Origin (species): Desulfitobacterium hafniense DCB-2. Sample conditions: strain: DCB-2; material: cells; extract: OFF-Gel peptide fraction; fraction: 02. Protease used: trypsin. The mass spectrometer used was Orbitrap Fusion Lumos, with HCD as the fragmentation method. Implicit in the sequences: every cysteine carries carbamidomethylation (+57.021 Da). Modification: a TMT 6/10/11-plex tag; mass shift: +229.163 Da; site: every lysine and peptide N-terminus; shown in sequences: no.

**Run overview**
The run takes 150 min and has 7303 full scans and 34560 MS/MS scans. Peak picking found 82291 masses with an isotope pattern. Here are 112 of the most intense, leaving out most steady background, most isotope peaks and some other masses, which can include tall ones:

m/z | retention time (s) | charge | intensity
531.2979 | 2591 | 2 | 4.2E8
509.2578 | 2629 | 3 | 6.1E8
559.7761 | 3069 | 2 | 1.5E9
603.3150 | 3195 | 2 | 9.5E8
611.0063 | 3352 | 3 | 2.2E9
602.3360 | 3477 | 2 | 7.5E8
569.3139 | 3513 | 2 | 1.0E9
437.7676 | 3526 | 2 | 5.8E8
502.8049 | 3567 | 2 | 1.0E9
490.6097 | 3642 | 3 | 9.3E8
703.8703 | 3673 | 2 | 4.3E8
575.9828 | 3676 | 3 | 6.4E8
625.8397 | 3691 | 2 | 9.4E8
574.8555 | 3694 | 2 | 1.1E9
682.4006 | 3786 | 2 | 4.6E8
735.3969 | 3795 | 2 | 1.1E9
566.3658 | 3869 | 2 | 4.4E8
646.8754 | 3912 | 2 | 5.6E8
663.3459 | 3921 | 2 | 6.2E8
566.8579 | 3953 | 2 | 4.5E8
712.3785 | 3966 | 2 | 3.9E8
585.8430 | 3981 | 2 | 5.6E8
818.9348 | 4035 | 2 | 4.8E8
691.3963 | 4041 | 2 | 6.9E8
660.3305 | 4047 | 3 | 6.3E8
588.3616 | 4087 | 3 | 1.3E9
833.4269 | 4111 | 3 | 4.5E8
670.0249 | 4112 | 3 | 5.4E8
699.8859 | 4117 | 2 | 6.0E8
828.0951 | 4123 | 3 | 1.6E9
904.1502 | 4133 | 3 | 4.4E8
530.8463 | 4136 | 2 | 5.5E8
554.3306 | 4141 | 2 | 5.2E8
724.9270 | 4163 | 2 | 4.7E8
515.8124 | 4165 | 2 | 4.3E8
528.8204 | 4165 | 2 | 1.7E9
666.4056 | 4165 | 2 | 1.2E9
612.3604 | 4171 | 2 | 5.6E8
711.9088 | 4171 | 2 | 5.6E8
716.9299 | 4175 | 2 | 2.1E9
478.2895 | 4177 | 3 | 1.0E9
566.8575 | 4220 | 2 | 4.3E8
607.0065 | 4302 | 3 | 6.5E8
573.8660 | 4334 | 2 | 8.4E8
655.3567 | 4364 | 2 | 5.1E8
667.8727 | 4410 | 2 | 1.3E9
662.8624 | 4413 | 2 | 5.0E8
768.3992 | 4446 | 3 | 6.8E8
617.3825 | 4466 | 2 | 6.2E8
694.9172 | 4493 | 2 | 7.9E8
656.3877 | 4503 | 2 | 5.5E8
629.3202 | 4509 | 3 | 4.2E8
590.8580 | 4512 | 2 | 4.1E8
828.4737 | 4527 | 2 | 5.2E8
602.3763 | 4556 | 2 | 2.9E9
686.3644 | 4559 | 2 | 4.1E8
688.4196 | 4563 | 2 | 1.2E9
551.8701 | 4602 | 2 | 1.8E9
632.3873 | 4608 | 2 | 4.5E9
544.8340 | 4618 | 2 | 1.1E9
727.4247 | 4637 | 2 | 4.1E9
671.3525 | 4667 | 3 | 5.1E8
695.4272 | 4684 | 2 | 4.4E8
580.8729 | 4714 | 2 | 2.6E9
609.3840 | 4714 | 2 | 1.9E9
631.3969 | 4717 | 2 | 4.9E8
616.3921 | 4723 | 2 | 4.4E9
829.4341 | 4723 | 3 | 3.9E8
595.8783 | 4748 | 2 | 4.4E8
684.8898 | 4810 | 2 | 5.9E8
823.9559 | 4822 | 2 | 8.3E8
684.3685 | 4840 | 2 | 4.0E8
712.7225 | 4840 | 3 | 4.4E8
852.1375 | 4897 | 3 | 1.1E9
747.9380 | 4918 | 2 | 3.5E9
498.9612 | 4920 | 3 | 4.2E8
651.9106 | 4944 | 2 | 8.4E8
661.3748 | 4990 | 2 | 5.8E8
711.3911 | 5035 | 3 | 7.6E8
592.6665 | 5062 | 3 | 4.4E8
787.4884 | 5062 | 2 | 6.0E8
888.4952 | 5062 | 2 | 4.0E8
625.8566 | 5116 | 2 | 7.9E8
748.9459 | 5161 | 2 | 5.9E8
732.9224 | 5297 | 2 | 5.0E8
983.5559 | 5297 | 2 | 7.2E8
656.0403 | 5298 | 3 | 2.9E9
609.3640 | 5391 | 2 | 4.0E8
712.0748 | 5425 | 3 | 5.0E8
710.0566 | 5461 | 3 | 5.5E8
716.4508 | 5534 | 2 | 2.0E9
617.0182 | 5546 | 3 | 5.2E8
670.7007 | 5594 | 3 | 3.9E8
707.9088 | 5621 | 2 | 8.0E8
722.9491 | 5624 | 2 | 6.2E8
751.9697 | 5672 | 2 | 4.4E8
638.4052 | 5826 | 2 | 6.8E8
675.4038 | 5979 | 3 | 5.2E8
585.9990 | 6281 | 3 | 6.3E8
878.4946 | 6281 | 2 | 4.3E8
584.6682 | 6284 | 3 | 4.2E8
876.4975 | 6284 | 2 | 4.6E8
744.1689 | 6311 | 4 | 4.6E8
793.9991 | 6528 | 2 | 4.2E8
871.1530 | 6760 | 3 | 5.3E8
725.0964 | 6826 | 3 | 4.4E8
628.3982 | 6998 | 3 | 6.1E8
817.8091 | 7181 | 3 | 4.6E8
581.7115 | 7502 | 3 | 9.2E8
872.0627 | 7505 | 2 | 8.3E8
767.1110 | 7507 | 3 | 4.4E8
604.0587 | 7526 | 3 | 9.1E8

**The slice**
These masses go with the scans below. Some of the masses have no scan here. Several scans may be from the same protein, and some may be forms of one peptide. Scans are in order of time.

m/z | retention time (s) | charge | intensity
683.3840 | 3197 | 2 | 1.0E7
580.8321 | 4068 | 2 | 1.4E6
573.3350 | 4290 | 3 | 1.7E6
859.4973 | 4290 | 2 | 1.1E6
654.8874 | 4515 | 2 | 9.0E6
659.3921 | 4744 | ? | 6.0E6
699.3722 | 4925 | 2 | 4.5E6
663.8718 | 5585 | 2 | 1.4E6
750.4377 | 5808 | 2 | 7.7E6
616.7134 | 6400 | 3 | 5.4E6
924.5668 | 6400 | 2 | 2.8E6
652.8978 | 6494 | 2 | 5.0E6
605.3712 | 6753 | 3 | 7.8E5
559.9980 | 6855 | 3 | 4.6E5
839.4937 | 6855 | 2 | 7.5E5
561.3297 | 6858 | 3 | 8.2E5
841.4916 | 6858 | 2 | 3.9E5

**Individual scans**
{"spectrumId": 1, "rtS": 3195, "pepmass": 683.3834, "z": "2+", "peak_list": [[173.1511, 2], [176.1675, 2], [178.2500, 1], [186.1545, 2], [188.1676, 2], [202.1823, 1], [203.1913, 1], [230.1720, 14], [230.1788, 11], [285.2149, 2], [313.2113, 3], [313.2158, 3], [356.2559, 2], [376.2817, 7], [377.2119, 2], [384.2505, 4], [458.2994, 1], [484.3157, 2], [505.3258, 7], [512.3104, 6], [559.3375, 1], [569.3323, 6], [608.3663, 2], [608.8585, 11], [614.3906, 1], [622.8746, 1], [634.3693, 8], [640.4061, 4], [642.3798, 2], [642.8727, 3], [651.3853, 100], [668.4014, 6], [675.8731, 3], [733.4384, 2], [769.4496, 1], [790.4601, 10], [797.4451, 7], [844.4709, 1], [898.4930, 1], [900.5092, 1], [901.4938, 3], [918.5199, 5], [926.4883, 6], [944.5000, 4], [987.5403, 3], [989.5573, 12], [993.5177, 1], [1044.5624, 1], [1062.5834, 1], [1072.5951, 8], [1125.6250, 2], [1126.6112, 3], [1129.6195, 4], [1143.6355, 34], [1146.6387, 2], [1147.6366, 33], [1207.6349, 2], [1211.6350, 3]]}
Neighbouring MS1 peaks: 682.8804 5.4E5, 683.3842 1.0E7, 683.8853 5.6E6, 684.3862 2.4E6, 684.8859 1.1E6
Ranked matches:
#1 M[Oxidation]AQGVEEK (0.99)
From: N5-carboxyaminoimidazole ribonucleotide mutase (purE, B8FNZ9)
Annotation: 230.1720 -> cleaved tag, 376.2817 -> y1, 377.2119 -> b1, 384.2505 -> b2-64, 505.3258 -> y2, 512.3104 -> b3-64, 569.3323 -> b4-64, 634.3693 -> y3, 651.3853 -> precursor-64^2, 668.4014 -> b5-64, 733.4384 -> y4, 790.4601 -> y5, 797.4451 -> b6-64, 900.5092 -> y6-18, 901.4938 -> y6-17, 918.5199 -> y6, 926.4883 -> b7-64, 989.5573 -> y7

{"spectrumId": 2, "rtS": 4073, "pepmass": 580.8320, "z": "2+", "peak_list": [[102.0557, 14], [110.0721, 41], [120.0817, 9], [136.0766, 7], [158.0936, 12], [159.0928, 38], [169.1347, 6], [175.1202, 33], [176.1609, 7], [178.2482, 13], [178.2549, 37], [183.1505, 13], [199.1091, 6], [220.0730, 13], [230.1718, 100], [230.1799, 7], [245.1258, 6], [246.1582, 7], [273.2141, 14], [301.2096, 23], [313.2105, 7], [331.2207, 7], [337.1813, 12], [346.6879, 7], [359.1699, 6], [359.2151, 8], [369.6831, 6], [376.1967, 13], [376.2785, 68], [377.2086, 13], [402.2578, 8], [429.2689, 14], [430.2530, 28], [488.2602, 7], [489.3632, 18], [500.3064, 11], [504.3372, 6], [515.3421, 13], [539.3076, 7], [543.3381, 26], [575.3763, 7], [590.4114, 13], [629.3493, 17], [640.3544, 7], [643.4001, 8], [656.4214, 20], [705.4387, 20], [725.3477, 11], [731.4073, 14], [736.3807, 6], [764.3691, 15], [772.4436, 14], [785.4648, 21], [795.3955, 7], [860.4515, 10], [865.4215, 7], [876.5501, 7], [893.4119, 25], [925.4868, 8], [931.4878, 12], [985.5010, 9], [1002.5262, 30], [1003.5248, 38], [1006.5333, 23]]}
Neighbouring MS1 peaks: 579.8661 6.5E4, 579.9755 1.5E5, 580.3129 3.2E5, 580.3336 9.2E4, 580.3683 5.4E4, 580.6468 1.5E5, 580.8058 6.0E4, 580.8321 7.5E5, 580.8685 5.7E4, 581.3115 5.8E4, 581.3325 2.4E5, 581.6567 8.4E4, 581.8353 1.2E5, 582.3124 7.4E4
Ranked matches:
#1 AELLENSR (0.99)
From: Transcriptional regulator, CdaR (Dhaf_4574, B8FWS7)
Annotation: 102.0557 -> E immonium, 158.0936 -> y1-17, 175.1202 -> y1, 230.1718 -> cleaved tag, 245.1258 -> y2-17, 273.2141 -> a1, 301.2096 -> b1, 359.1699 -> y3-17, 376.1967 -> y3, 402.2578 -> a2, 430.2530 -> b2, 515.3421 -> a3, 543.3381 -> b3, 656.4214 -> b4, 731.4073 -> y6, 785.4648 -> b5, 860.4515 -> y7

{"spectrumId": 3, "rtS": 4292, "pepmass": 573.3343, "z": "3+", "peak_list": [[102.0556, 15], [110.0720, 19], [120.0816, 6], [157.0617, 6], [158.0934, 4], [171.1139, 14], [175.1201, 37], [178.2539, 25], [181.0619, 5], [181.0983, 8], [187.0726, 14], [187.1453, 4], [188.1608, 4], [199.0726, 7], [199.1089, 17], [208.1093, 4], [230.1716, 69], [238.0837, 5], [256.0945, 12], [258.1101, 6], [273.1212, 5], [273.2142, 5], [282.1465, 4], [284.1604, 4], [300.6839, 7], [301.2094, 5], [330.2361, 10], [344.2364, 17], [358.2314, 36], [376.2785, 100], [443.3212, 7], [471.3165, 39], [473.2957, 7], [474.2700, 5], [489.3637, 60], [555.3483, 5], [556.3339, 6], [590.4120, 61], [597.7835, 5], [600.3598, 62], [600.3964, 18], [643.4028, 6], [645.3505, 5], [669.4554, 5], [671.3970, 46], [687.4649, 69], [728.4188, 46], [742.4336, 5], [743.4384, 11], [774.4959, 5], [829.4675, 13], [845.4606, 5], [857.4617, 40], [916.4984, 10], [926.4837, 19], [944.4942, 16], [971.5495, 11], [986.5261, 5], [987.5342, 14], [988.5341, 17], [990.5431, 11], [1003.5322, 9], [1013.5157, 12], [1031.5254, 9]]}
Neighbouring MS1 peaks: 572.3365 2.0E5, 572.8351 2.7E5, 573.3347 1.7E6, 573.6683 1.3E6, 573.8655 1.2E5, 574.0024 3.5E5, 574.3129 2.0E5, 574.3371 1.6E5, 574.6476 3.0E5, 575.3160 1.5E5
Ranked matches:
#1 QIEAGESSPTIK (0.99)
From: Transcriptional regulator, XRE family (Dhaf_0945, B8FYC1)
Annotation: 102.0556 -> E immonium, 171.1139 -> int PT-28, 181.0983 -> int PT-18, 187.0726 -> int GE, 199.1089 -> int PT, 230.1716 -> cleaved tag, 258.1101 -> int EAG, 330.2361 -> a1, 344.2364 -> y4^2, 358.2314 -> b1, 376.2785 -> y1, 443.3212 -> a2, 471.3165 -> b2, 489.3637 -> y2, 590.4120 -> y3, 600.3598 -> b3, 643.4028 -> a4, 669.4554 -> y4-18, 671.3970 -> b4, 687.4649 -> y4, 728.4188 -> b5, 774.4959 -> y5, 829.4675 -> a6, 857.4617 -> b6, 916.4984 -> a7, 926.4837 -> b7-18, 944.4942 -> b7, 1003.5322 -> a8, 1013.5157 -> b8-18, 1031.5254 -> b8

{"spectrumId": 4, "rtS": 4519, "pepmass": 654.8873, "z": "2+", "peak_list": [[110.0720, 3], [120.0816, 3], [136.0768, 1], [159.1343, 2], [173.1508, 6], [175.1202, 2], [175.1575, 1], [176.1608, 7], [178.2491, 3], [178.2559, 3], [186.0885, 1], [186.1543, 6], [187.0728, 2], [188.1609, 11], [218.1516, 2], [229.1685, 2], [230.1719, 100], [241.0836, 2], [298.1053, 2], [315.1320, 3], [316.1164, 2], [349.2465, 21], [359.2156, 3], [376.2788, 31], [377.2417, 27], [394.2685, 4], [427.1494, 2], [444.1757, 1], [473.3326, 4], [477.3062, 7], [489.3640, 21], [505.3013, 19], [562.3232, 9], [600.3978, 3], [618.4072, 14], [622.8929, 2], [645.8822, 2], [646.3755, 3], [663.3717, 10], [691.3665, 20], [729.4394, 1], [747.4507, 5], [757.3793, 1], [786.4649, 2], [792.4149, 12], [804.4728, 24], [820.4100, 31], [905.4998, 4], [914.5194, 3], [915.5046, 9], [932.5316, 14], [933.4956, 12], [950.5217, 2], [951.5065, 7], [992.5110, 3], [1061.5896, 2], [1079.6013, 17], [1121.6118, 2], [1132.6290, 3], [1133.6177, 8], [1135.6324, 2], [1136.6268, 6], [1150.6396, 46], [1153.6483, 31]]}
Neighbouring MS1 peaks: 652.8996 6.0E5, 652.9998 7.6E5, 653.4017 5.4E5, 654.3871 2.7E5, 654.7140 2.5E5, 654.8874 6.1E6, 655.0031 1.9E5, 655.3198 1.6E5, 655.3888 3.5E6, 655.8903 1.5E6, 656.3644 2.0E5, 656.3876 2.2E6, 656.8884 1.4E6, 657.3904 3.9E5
Ranked matches:
#1 FQGEELK (0.99)
From: VWA containing CoxE family protein (Dhaf_4081, B8FT74)
Annotation: 120.0816 -> F immonium, 186.0885 -> int QG, 187.0728 -> int GE, 230.1719 -> cleaved tag, 298.1053 -> int GEE-18, 315.1320 -> int QGE, 316.1164 -> int GEE, 349.2465 -> a1, 376.2788 -> y1, 377.2417 -> b1, 444.1757 -> int QGEE, 477.3062 -> a2, 489.3640 -> y2, 505.3013 -> b2, 562.3232 -> b3, 600.3978 -> y3-18, 618.4072 -> y3, 645.8822 -> precursor-18^2, 646.3755 -> precursor-17^2, 663.3717 -> a4, 691.3665 -> b4, 729.4394 -> y4-18, 747.4507 -> y4, 786.4649 -> y5-18, 792.4149 -> a5, 804.4728 -> y5, 820.4100 -> b5, 905.4998 -> a6, 914.5194 -> y6-18, 915.5046 -> y6-17, 932.5316 -> y6, 933.4956 -> b6

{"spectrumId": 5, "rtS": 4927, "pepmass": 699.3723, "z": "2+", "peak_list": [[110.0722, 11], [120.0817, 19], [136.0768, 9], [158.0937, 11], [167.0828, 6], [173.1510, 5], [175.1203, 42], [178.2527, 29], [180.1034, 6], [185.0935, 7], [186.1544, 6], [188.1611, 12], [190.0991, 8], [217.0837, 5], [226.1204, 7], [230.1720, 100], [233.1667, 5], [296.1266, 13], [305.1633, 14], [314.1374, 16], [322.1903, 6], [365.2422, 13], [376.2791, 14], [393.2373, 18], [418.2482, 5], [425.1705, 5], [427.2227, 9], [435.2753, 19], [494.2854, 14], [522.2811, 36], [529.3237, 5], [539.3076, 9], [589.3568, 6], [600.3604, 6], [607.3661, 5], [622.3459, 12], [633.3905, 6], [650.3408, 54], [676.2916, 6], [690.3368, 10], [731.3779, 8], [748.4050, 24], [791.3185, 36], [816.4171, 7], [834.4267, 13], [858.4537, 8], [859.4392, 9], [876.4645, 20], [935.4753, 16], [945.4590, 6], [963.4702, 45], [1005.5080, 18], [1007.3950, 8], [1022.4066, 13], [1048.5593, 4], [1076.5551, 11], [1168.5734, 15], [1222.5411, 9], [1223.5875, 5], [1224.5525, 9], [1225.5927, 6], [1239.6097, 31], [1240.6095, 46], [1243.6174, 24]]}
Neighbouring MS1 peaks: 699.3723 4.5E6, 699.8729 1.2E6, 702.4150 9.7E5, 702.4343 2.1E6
Ranked matches:
#1 YEQPSELFR (0.99)
From: Transcriptional regulator, CdaR (Dhaf_4574, B8FWS7)
Annotation: 120.0817 -> F immonium, 136.0768 -> Y immonium, 158.0937 -> y1-17, 167.0828 -> int PS-18, 175.1203 -> y1, 185.0935 -> int PS, 217.0837 -> int SE, 226.1204 -> int QP, 230.1720 -> cleaved tag, 296.1266 -> int PSE-18, 305.1633 -> y2-17, 314.1374 -> int PSE, 322.1903 -> y2, 365.2422 -> a1, 393.2373 -> b1, 418.2482 -> y3-17, 427.2227 -> int PSEL, 435.2753 -> y3, 494.2854 -> a2, 522.2811 -> b2, 622.3459 -> a3, 650.3408 -> b3, 731.3779 -> y6-17, 748.4050 -> y6, 816.4171 -> b5-18, 834.4267 -> b5, 858.4537 -> y7-18, 859.4392 -> y7-17, 876.4645 -> y7, 935.4753 -> a6, 945.4590 -> b6-18, 963.4702 -> b6, 1005.5080 -> y8, 1048.5593 -> a7, 1076.5551 -> b7

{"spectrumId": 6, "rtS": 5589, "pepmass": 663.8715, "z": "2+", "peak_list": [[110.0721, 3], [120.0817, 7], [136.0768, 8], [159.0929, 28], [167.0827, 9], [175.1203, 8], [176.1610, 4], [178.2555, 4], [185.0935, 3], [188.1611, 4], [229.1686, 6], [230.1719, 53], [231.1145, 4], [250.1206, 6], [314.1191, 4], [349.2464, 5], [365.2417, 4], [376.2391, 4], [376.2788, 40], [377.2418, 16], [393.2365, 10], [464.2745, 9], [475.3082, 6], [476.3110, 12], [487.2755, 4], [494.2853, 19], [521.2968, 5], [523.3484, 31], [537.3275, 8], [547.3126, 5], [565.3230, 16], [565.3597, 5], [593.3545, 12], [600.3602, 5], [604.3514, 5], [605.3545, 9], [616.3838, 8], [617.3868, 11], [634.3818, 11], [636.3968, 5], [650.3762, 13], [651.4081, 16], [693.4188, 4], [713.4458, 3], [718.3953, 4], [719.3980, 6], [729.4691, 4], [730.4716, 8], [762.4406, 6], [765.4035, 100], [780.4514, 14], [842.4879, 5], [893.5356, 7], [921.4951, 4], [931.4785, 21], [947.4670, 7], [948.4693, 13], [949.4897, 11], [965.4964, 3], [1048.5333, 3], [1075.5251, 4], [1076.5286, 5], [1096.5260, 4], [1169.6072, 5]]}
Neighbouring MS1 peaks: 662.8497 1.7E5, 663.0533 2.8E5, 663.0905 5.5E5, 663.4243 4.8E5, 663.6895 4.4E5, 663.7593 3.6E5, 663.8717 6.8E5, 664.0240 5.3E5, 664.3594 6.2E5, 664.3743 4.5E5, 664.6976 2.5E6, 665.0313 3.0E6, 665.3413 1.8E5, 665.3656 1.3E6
Ranked matches:
#1 QELLEFYR (0.90)
From: Transcriptional regulator, CdaR (Dhaf_4574, B8FWS7)
Annotation: 120.0817 -> F immonium, 136.0768 -> Y immonium, 175.1203 -> y1, 230.1719 -> cleaved tag, 487.2755 -> b2, 600.3602 -> b3, 713.4458 -> b4, 842.4879 -> b5

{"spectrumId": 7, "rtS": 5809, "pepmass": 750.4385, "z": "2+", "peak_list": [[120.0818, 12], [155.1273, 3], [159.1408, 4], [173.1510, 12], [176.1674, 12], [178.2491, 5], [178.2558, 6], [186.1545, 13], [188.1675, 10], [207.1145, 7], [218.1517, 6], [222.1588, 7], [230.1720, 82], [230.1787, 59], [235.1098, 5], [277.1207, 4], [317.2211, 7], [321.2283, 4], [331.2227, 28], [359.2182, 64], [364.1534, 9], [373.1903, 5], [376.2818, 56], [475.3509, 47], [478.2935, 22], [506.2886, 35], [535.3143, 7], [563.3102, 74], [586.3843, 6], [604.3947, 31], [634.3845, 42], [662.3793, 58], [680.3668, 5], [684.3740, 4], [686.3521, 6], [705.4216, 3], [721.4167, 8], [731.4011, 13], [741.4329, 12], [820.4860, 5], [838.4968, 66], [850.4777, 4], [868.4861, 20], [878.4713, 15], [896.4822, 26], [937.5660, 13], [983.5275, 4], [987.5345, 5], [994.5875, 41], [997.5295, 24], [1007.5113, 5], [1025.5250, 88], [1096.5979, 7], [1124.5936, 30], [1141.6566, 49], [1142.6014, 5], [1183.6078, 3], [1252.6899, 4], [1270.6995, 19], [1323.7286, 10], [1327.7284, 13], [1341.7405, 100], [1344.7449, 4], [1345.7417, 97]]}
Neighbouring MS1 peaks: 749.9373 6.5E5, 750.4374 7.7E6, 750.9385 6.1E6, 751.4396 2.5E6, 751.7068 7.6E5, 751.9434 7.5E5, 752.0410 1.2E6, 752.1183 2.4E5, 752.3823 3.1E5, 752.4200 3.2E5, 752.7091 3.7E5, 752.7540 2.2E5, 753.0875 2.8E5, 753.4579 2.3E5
Ranked matches:
#1 EFGVSFEVK (0.99)
From: N5-carboxyaminoimidazole ribonucleotide mutase (purE, B8FNZ9)
Annotation: 120.0818 -> F immonium, 207.1145 -> int SF-28, 230.1720 -> cleaved tag, 235.1098 -> int SF, 277.1207 -> int FE, 331.2227 -> a1, 359.2182 -> b1, 364.1534 -> int SFE, 376.2818 -> y1, 475.3509 -> y2, 478.2935 -> a2, 506.2886 -> b2, 535.3143 -> a3, 563.3102 -> b3, 586.3843 -> y3-18, 604.3947 -> y3, 634.3845 -> a4, 662.3793 -> b4, 731.4011 -> b5-18, 741.4329 -> precursor-18^2, 820.4860 -> y5-18, 838.4968 -> y5, 868.4861 -> a6, 878.4713 -> b6-18, 896.4822 -> b6, 937.5660 -> y6, 994.5875 -> y7, 997.5295 -> a7, 1007.5113 -> b7-18, 1025.5250 -> b7, 1096.5979 -> a8, 1124.5936 -> b8, 1141.6566 -> y8

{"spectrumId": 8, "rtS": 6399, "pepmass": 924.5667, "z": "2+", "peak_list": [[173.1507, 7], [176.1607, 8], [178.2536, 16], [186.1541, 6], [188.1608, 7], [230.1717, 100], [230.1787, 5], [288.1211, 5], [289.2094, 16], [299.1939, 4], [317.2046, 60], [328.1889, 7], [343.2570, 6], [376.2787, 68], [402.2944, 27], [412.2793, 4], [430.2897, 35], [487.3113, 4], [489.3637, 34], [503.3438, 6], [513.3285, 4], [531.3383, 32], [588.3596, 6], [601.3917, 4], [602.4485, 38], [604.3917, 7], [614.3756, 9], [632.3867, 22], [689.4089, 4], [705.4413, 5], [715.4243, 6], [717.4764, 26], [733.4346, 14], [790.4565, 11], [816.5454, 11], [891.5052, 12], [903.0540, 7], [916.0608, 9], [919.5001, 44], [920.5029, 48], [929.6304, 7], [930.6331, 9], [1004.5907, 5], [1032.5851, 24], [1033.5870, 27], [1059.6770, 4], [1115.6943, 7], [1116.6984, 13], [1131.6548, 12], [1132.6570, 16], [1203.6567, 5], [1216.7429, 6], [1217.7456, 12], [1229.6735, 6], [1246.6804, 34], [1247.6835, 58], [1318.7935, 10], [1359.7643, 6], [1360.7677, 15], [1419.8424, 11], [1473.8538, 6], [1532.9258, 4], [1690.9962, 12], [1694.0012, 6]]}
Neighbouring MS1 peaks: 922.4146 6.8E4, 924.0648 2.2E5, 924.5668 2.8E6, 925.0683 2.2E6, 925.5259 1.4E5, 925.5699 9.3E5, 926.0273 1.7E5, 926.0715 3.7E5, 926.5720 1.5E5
Ranked matches:
#1 SITTTGELVDIIK (0.99)
From: Ribosomal RNA small subunit methyltransferase H (rsmH, B8FT64)
Annotation: 230.1717 -> cleaved tag, 288.1211 -> int TGE, 289.2094 -> a1, 317.2046 -> b1, 328.1889 -> int LVD, 376.2787 -> y1, 402.2944 -> a2, 412.2793 -> b2-18, 430.2897 -> b2, 489.3637 -> y2, 503.3438 -> a3, 513.3285 -> b3-18, 531.3383 -> b3, 602.4485 -> y3, 604.3917 -> a4, 614.3756 -> b4-18, 632.3867 -> b4, 705.4413 -> a5, 715.4243 -> b5-18, 717.4764 -> y4, 733.4346 -> b5, 790.4565 -> b6, 816.5454 -> y5, 891.5052 -> a7, 916.0608 -> precursor-17^2, 919.5001 -> b7, 920.5029 -> b7 M+1, 929.6304 -> y6, 930.6331 -> y6 M+1, 1004.5907 -> a8, 1032.5851 -> b8, 1033.5870 -> b8 M+1, 1115.6943 -> y8, 1131.6548 -> b9, 1216.7429 -> y9, 1246.6804 -> b10, 1359.7643 -> b11

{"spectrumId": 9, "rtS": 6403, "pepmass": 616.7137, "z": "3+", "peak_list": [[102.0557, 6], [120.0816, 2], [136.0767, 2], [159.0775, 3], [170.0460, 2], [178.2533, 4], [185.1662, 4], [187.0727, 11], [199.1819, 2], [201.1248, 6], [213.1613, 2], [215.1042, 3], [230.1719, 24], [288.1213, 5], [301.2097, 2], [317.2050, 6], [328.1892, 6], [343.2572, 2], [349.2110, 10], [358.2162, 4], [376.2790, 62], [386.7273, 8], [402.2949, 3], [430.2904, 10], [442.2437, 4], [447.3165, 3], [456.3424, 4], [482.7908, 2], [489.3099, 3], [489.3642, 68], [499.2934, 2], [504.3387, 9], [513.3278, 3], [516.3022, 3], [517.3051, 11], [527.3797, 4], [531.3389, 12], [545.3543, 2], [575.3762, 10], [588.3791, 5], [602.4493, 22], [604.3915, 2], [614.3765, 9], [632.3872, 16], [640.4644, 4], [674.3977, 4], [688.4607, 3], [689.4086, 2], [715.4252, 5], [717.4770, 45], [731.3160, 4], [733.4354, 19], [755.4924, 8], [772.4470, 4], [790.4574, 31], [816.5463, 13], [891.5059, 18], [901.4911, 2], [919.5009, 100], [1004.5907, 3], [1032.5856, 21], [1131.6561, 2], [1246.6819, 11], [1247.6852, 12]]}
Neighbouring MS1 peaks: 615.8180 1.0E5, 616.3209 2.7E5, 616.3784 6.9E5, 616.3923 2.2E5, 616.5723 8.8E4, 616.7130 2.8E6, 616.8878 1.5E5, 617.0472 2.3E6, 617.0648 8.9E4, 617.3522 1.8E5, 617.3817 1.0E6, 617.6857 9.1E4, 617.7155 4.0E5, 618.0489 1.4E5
Same neutral mass as scan 8, in a different charge state and at about the same time. Recurring here: scan 8's b8, b9, b10, y1, y2, y3, y4 and y5.
Ranked matches:
#1 SITTTGELVDIIK (0.99)
From: Ribosomal RNA small subunit methyltransferase H (rsmH, B8FT64)
Annotation: 102.0557 -> E immonium, 159.0775 -> int TG, 185.1662 -> int LV-28, 187.0727 -> int GE, 213.1613 -> int LV, 215.1042 -> int VD, 230.1719 -> cleaved tag, 288.1213 -> int TGE, 317.2050 -> b1, 328.1892 -> int LVD, 376.2790 -> y1, 402.2949 -> a2, 430.2904 -> b2, 489.3642 -> y2, 513.3278 -> b3-18, 531.3389 -> b3, 602.4493 -> y3, 604.3915 -> a4, 614.3765 -> b4-18, 632.3872 -> b4, 715.4252 -> b5-18, 717.4770 -> y4, 733.4354 -> b5, 772.4470 -> b6-18, 790.4574 -> b6, 816.5463 -> y5, 891.5059 -> a7, 901.4911 -> b7-18, 919.5009 -> b7, 1004.5907 -> a8, 1032.5856 -> b8, 1131.6561 -> b9, 1246.6819 -> b10, 1247.6852 -> b10 M+1

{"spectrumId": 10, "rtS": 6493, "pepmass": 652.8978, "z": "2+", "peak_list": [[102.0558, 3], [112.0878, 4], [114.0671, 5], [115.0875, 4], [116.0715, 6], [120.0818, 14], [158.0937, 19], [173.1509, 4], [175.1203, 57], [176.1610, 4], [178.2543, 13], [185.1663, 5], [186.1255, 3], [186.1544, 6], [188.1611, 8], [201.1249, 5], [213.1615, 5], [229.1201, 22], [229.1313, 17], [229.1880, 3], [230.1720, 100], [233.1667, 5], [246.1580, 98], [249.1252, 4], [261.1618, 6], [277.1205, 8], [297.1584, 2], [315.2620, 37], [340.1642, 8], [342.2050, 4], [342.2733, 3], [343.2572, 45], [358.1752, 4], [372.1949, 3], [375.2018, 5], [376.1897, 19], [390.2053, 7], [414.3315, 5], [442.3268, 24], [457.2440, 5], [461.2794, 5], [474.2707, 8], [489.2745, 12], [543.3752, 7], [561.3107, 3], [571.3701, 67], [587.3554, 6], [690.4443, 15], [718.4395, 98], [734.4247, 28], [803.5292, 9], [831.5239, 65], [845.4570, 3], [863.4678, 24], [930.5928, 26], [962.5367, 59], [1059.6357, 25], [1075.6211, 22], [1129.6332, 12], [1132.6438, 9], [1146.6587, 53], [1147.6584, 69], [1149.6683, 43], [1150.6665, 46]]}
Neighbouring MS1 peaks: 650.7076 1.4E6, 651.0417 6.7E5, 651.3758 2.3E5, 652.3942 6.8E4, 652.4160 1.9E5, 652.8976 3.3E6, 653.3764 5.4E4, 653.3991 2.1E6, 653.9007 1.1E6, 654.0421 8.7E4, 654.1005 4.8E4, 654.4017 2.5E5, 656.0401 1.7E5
Ranked matches:
#1 IVEFIVEAR (0.99)
From: Ribosomal RNA small subunit methyltransferase H (rsmH, B8FT64)
Annotation: 102.0558 -> E immonium, 112.0878 -> R-17 immonium, 120.0818 -> F immonium, 158.0937 -> y1-17, 175.1203 -> y1, 185.1663 -> int IV-28, 201.1249 -> int VE-28, 213.1615 -> int IV, 229.1201 -> int VE, 229.1313 -> y2-17, 230.1720 -> cleaved tag, 233.1667 -> int FI-28, 246.1580 -> y2, 249.1252 -> int EF-28, 261.1618 -> int FI, 277.1205 -> int EF, 315.2620 -> a1, 342.2050 -> int IVE, 343.2572 -> b1, 358.1752 -> y3-17, 372.1949 -> int EFI-18, 375.2018 -> y3, 376.1897 -> int VEF, 390.2053 -> int EFI, 414.3315 -> a2, 442.3268 -> b2, 457.2440 -> y4-17, 474.2707 -> y4, 489.2745 -> int VEFI, 543.3752 -> a3, 571.3701 -> b3, 587.3554 -> y5, 690.4443 -> a4, 718.4395 -> b4, 734.4247 -> y6, 803.5292 -> a5, 831.5239 -> b5, 845.4570 -> y7-18, 863.4678 -> y7, 930.5928 -> b6, 962.5367 -> y8, 1059.6357 -> b7

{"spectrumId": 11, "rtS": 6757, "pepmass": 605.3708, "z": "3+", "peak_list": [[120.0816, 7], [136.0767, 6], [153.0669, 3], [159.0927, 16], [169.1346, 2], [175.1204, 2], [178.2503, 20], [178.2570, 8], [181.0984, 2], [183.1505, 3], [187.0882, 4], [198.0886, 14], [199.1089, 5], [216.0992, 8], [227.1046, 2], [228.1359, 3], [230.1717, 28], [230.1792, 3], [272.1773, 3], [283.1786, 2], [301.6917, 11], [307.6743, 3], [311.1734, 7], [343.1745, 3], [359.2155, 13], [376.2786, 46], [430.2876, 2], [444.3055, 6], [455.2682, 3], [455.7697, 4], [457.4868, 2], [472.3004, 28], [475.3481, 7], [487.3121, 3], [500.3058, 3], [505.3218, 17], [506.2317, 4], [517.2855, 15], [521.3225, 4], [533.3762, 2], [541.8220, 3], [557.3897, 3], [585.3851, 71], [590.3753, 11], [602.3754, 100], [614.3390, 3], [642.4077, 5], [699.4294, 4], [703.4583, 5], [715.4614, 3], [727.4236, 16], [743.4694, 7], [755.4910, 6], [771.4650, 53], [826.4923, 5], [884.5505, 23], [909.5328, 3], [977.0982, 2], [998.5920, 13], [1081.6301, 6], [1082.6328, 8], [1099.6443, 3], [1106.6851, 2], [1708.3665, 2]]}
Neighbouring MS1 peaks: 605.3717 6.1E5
Ranked matches:
#1 EIIWLNTLPEK (0.99)
From: VWA containing CoxE family protein (Dhaf_4081, B8FT74)
Annotation: 159.0927 -> W immonium, 198.0886 -> int NT-18, 199.1089 -> int PE-28, 216.0992 -> int NT, 227.1046 -> int PE, 228.1359 -> int LN, 230.1717 -> cleaved tag, 301.6917 -> y3^2, 359.2155 -> b1, 376.2786 -> y1, 444.3055 -> a2, 472.3004 -> b2, 487.3121 -> y2-18, 505.3218 -> y2, 557.3897 -> a3, 585.3851 -> b3, 602.3754 -> y3, 715.4614 -> y4, 743.4694 -> a4, 771.4650 -> b4, 884.5505 -> b5, 998.5920 -> b6, 1081.6301 -> b7-18, 1082.6328 -> b7-18 M+1, 1099.6443 -> b7
Likely also present: TGEPIVTALIDVK/3 at m/z 605.38, with 475.3481 -> y2, 517.2855 -> b3, 590.3753 -> y3, 614.3390 -> b4, 703.4583 -> y4, 727.4236 -> b5, 826.4923 -> b6

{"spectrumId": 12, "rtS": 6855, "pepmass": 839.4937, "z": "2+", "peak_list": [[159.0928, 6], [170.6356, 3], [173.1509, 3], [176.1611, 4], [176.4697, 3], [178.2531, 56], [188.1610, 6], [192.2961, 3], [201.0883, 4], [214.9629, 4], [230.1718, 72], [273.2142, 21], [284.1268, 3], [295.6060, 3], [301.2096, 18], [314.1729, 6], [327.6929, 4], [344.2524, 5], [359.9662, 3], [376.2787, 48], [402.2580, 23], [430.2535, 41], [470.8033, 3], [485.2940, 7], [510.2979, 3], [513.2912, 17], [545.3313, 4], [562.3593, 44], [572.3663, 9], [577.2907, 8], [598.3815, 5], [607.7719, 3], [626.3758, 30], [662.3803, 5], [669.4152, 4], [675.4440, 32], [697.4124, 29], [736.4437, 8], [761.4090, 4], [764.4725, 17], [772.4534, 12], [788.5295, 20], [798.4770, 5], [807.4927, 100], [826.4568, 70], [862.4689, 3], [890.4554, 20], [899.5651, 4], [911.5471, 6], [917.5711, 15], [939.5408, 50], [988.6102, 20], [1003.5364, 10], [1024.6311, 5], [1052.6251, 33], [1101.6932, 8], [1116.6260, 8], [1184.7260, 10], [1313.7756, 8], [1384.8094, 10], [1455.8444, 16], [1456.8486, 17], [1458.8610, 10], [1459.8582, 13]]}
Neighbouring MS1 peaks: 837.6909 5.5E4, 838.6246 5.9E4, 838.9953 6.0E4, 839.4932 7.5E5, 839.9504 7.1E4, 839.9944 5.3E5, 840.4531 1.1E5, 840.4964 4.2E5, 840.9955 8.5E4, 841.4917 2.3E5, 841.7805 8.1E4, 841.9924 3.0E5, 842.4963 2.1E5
Ranked matches:
#1 AEM[Oxidation]LAEILWK (0.99)
From: Ribosomal RNA small subunit methyltransferase H (rsmH, B8FT64)
Annotation: 159.0928 -> W immonium, 230.1718 -> cleaved tag, 273.2142 -> a1, 301.2096 -> b1, 314.1729 -> int LAE, 376.2787 -> y1, 402.2580 -> a2, 430.2535 -> b2, 513.2912 -> b3-64, 545.3313 -> y2-17, 562.3593 -> y2, 577.2907 -> b3, 626.3758 -> b4-64, 675.4440 -> y3, 697.4124 -> b5-64, 761.4090 -> b5, 788.5295 -> y4, 807.4927 -> precursor-64^2, 826.4568 -> b6-64, 890.4554 -> b6, 899.5651 -> y5-18, 917.5711 -> y5, 939.5408 -> b7-64, 988.6102 -> y6, 1003.5364 -> b7, 1052.6251 -> b8-64, 1101.6932 -> y7, 1116.6260 -> b8, 1184.7260 -> y8-64, 1313.7756 -> y9-64

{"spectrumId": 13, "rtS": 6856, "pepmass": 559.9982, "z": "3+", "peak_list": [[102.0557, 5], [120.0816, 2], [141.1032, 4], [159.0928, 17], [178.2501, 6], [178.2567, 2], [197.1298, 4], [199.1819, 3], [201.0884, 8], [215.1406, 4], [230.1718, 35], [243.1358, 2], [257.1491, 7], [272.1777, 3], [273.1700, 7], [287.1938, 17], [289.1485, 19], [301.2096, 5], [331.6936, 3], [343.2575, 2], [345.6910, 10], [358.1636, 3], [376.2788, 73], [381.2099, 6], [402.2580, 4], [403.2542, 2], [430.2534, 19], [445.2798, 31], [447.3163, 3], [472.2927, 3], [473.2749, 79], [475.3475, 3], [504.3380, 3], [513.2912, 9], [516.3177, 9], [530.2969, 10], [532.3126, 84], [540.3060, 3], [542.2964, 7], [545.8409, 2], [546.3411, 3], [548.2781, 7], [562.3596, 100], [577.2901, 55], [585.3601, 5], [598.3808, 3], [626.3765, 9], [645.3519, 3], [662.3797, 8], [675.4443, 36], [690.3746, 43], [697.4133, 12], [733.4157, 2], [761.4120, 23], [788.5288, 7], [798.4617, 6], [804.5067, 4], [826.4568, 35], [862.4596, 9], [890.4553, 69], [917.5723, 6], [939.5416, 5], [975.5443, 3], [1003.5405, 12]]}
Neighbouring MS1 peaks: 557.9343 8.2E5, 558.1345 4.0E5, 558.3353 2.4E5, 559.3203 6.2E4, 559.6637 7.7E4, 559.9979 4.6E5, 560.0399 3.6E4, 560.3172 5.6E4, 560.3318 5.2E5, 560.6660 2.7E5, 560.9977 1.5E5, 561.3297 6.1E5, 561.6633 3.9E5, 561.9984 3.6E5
The same neutral mass as scan 12, in a different charge state and at about the same time. The peaks in common include that scan's b5, b6, b7, y1, y2, y3, y4 and y5.
Ranked matches:
#1 AEM[Oxidation]LAEILWK (0.99)
From: Ribosomal RNA small subunit methyltransferase H (rsmH, B8FT64)
Annotation: 102.0557 -> E immonium, 159.0928 -> W immonium, 201.0884 -> int AE, 215.1406 -> int EI-28, 230.1718 -> cleaved tag, 243.1358 -> int EI, 273.1700 -> y2-17^2, 301.2096 -> b1, 376.2788 -> y1, 402.2580 -> a2, 430.2534 -> b2, 513.2912 -> b3-64, 562.3596 -> y2, 577.2901 -> b3, 626.3765 -> b4-64, 662.3797 -> a4, 675.4443 -> y3, 690.3746 -> b4, 697.4133 -> b5-64, 733.4157 -> a5, 761.4120 -> b5, 788.5288 -> y4, 826.4568 -> b6-64, 862.4596 -> a6, 890.4553 -> b6, 917.5723 -> y5, 939.5416 -> b7-64, 975.5443 -> a7, 1003.5405 -> b7

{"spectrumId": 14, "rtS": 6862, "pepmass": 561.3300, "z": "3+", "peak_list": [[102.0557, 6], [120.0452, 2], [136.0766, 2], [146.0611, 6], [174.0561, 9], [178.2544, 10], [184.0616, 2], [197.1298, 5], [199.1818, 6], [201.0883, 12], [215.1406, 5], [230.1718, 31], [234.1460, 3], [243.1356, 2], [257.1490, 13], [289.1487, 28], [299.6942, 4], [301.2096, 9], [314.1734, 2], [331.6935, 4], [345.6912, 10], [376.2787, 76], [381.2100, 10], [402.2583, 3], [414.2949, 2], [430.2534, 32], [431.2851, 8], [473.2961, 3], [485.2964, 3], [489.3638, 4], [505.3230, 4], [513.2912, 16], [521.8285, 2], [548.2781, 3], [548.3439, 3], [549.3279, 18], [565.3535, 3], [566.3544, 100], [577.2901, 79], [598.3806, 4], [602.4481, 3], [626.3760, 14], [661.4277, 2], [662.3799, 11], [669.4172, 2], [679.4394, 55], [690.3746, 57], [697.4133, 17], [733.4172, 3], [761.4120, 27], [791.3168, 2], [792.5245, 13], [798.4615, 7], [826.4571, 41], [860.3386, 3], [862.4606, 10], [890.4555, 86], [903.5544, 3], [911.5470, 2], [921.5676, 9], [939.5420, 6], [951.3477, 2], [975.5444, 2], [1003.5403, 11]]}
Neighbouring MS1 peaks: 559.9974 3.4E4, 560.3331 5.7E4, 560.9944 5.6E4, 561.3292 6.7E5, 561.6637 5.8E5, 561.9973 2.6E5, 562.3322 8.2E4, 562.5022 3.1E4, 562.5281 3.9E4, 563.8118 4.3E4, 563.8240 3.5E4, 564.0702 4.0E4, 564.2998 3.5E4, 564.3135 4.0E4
Relative to scan 12, the neutral mass is about 4.00 Da heavier. The peaks in common include scan 12's b1, b2, b3, b5, b6, b7 and y1. Moved by the same mass: scan 12's y2 to 566.3544, y3 to 679.4394, y4 to 792.5245, y5 to 921.5676.
Ranked matches:
#1 AEM[Oxidation]LAEILW[Trp->Kynurenin]K (0.90)
From: Ribosomal RNA small subunit methyltransferase H (rsmH, B8FT64)
Annotation: 102.0557 -> E immonium, 201.0883 -> int AE, 215.1406 -> int EI-28, 230.1718 -> cleaved tag, 243.1356 -> int EI, 301.2096 -> b1, 314.1734 -> int LAE, 376.2787 -> y1, 402.2583 -> a2, 430.2534 -> b2, 513.2912 -> b3-64, 548.3439 -> y2-18, 549.3279 -> y2-17, 566.3544 -> y2, 577.2901 -> b3, 626.3760 -> b4-64, 661.4277 -> y3-18, 662.3799 -> a4, 679.4394 -> y3, 690.3746 -> b4, 697.4133 -> b5-64, 733.4172 -> a5, 761.4120 -> b5, 792.5245 -> y4, 826.4571 -> b6-64, 862.4606 -> a6, 890.4555 -> b6, 903.5544 -> y5-18, 921.5676 -> y5, 939.5420 -> b7-64, 975.5444 -> a7, 1003.5403 -> b7

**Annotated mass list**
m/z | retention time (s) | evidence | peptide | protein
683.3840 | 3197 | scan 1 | M[Oxidation]AQGVEEK | purE
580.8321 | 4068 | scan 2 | AELLENSR | Transcriptional regulator, CdaR (B8FWS7)
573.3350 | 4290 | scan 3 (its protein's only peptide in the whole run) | QIEAGESSPTIK | Transcriptional regulator, XRE family (B8FYC1) (rests on one peptide)
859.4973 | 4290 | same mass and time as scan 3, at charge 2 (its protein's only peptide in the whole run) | QIEAGESSPTIK | Transcriptional regulator, XRE family (B8FYC1) (rests on one peptide)
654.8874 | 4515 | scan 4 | FQGEELK | VWA containing CoxE family protein (B8FT74)
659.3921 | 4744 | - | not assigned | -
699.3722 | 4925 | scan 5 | YEQPSELFR | Transcriptional regulator, CdaR (B8FWS7)
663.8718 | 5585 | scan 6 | QELLEFYR | Transcriptional regulator, CdaR (B8FWS7)
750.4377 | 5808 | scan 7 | EFGVSFEVK | purE
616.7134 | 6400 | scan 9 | SITTTGELVDIIK | rsmH
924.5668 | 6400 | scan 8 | SITTTGELVDIIK | rsmH
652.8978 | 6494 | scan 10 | IVEFIVEAR | rsmH
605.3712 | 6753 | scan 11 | EIIWLNTLPEK | VWA containing CoxE family protein (B8FT74)
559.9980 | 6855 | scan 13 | AEM[Oxidation]LAEILWK | rsmH
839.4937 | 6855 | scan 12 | AEM[Oxidation]LAEILWK | rsmH
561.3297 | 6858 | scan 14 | AEM[Oxidation]LAEILW[Trp->Kynurenin]K | rsmH
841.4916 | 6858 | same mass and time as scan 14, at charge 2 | AEM[Oxidation]LAEILW[Trp->Kynurenin]K | rsmH

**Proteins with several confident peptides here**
- Scans 1 and 7: 2 peptides of N5-carboxyaminoimidazole ribonucleotide mutase (purE, B8FNZ9). These scans cover residues 26-34 and 147-154 of its 164 residues.
- Scans 2, 5 and 6: 3 peptides of Transcriptional regulator, CdaR (Dhaf_4574, B8FWS7). These scans cover residues 133-140, 269-277 and 316-323 of its 407 residues.
- Scans 4 and 11: 2 peptides of VWA containing CoxE family protein (Dhaf_4081, B8FT74). These scans cover residues 106-112 and 397-407 of its 444 residues.
- Scans 8, 9, 10, 12, 13 and 14: 3 peptides of Ribosomal RNA small subunit methyltransferase H (rsmH, B8FT64). These scans cover residues 144-153, 163-171 and 175-187 of its 310 residues.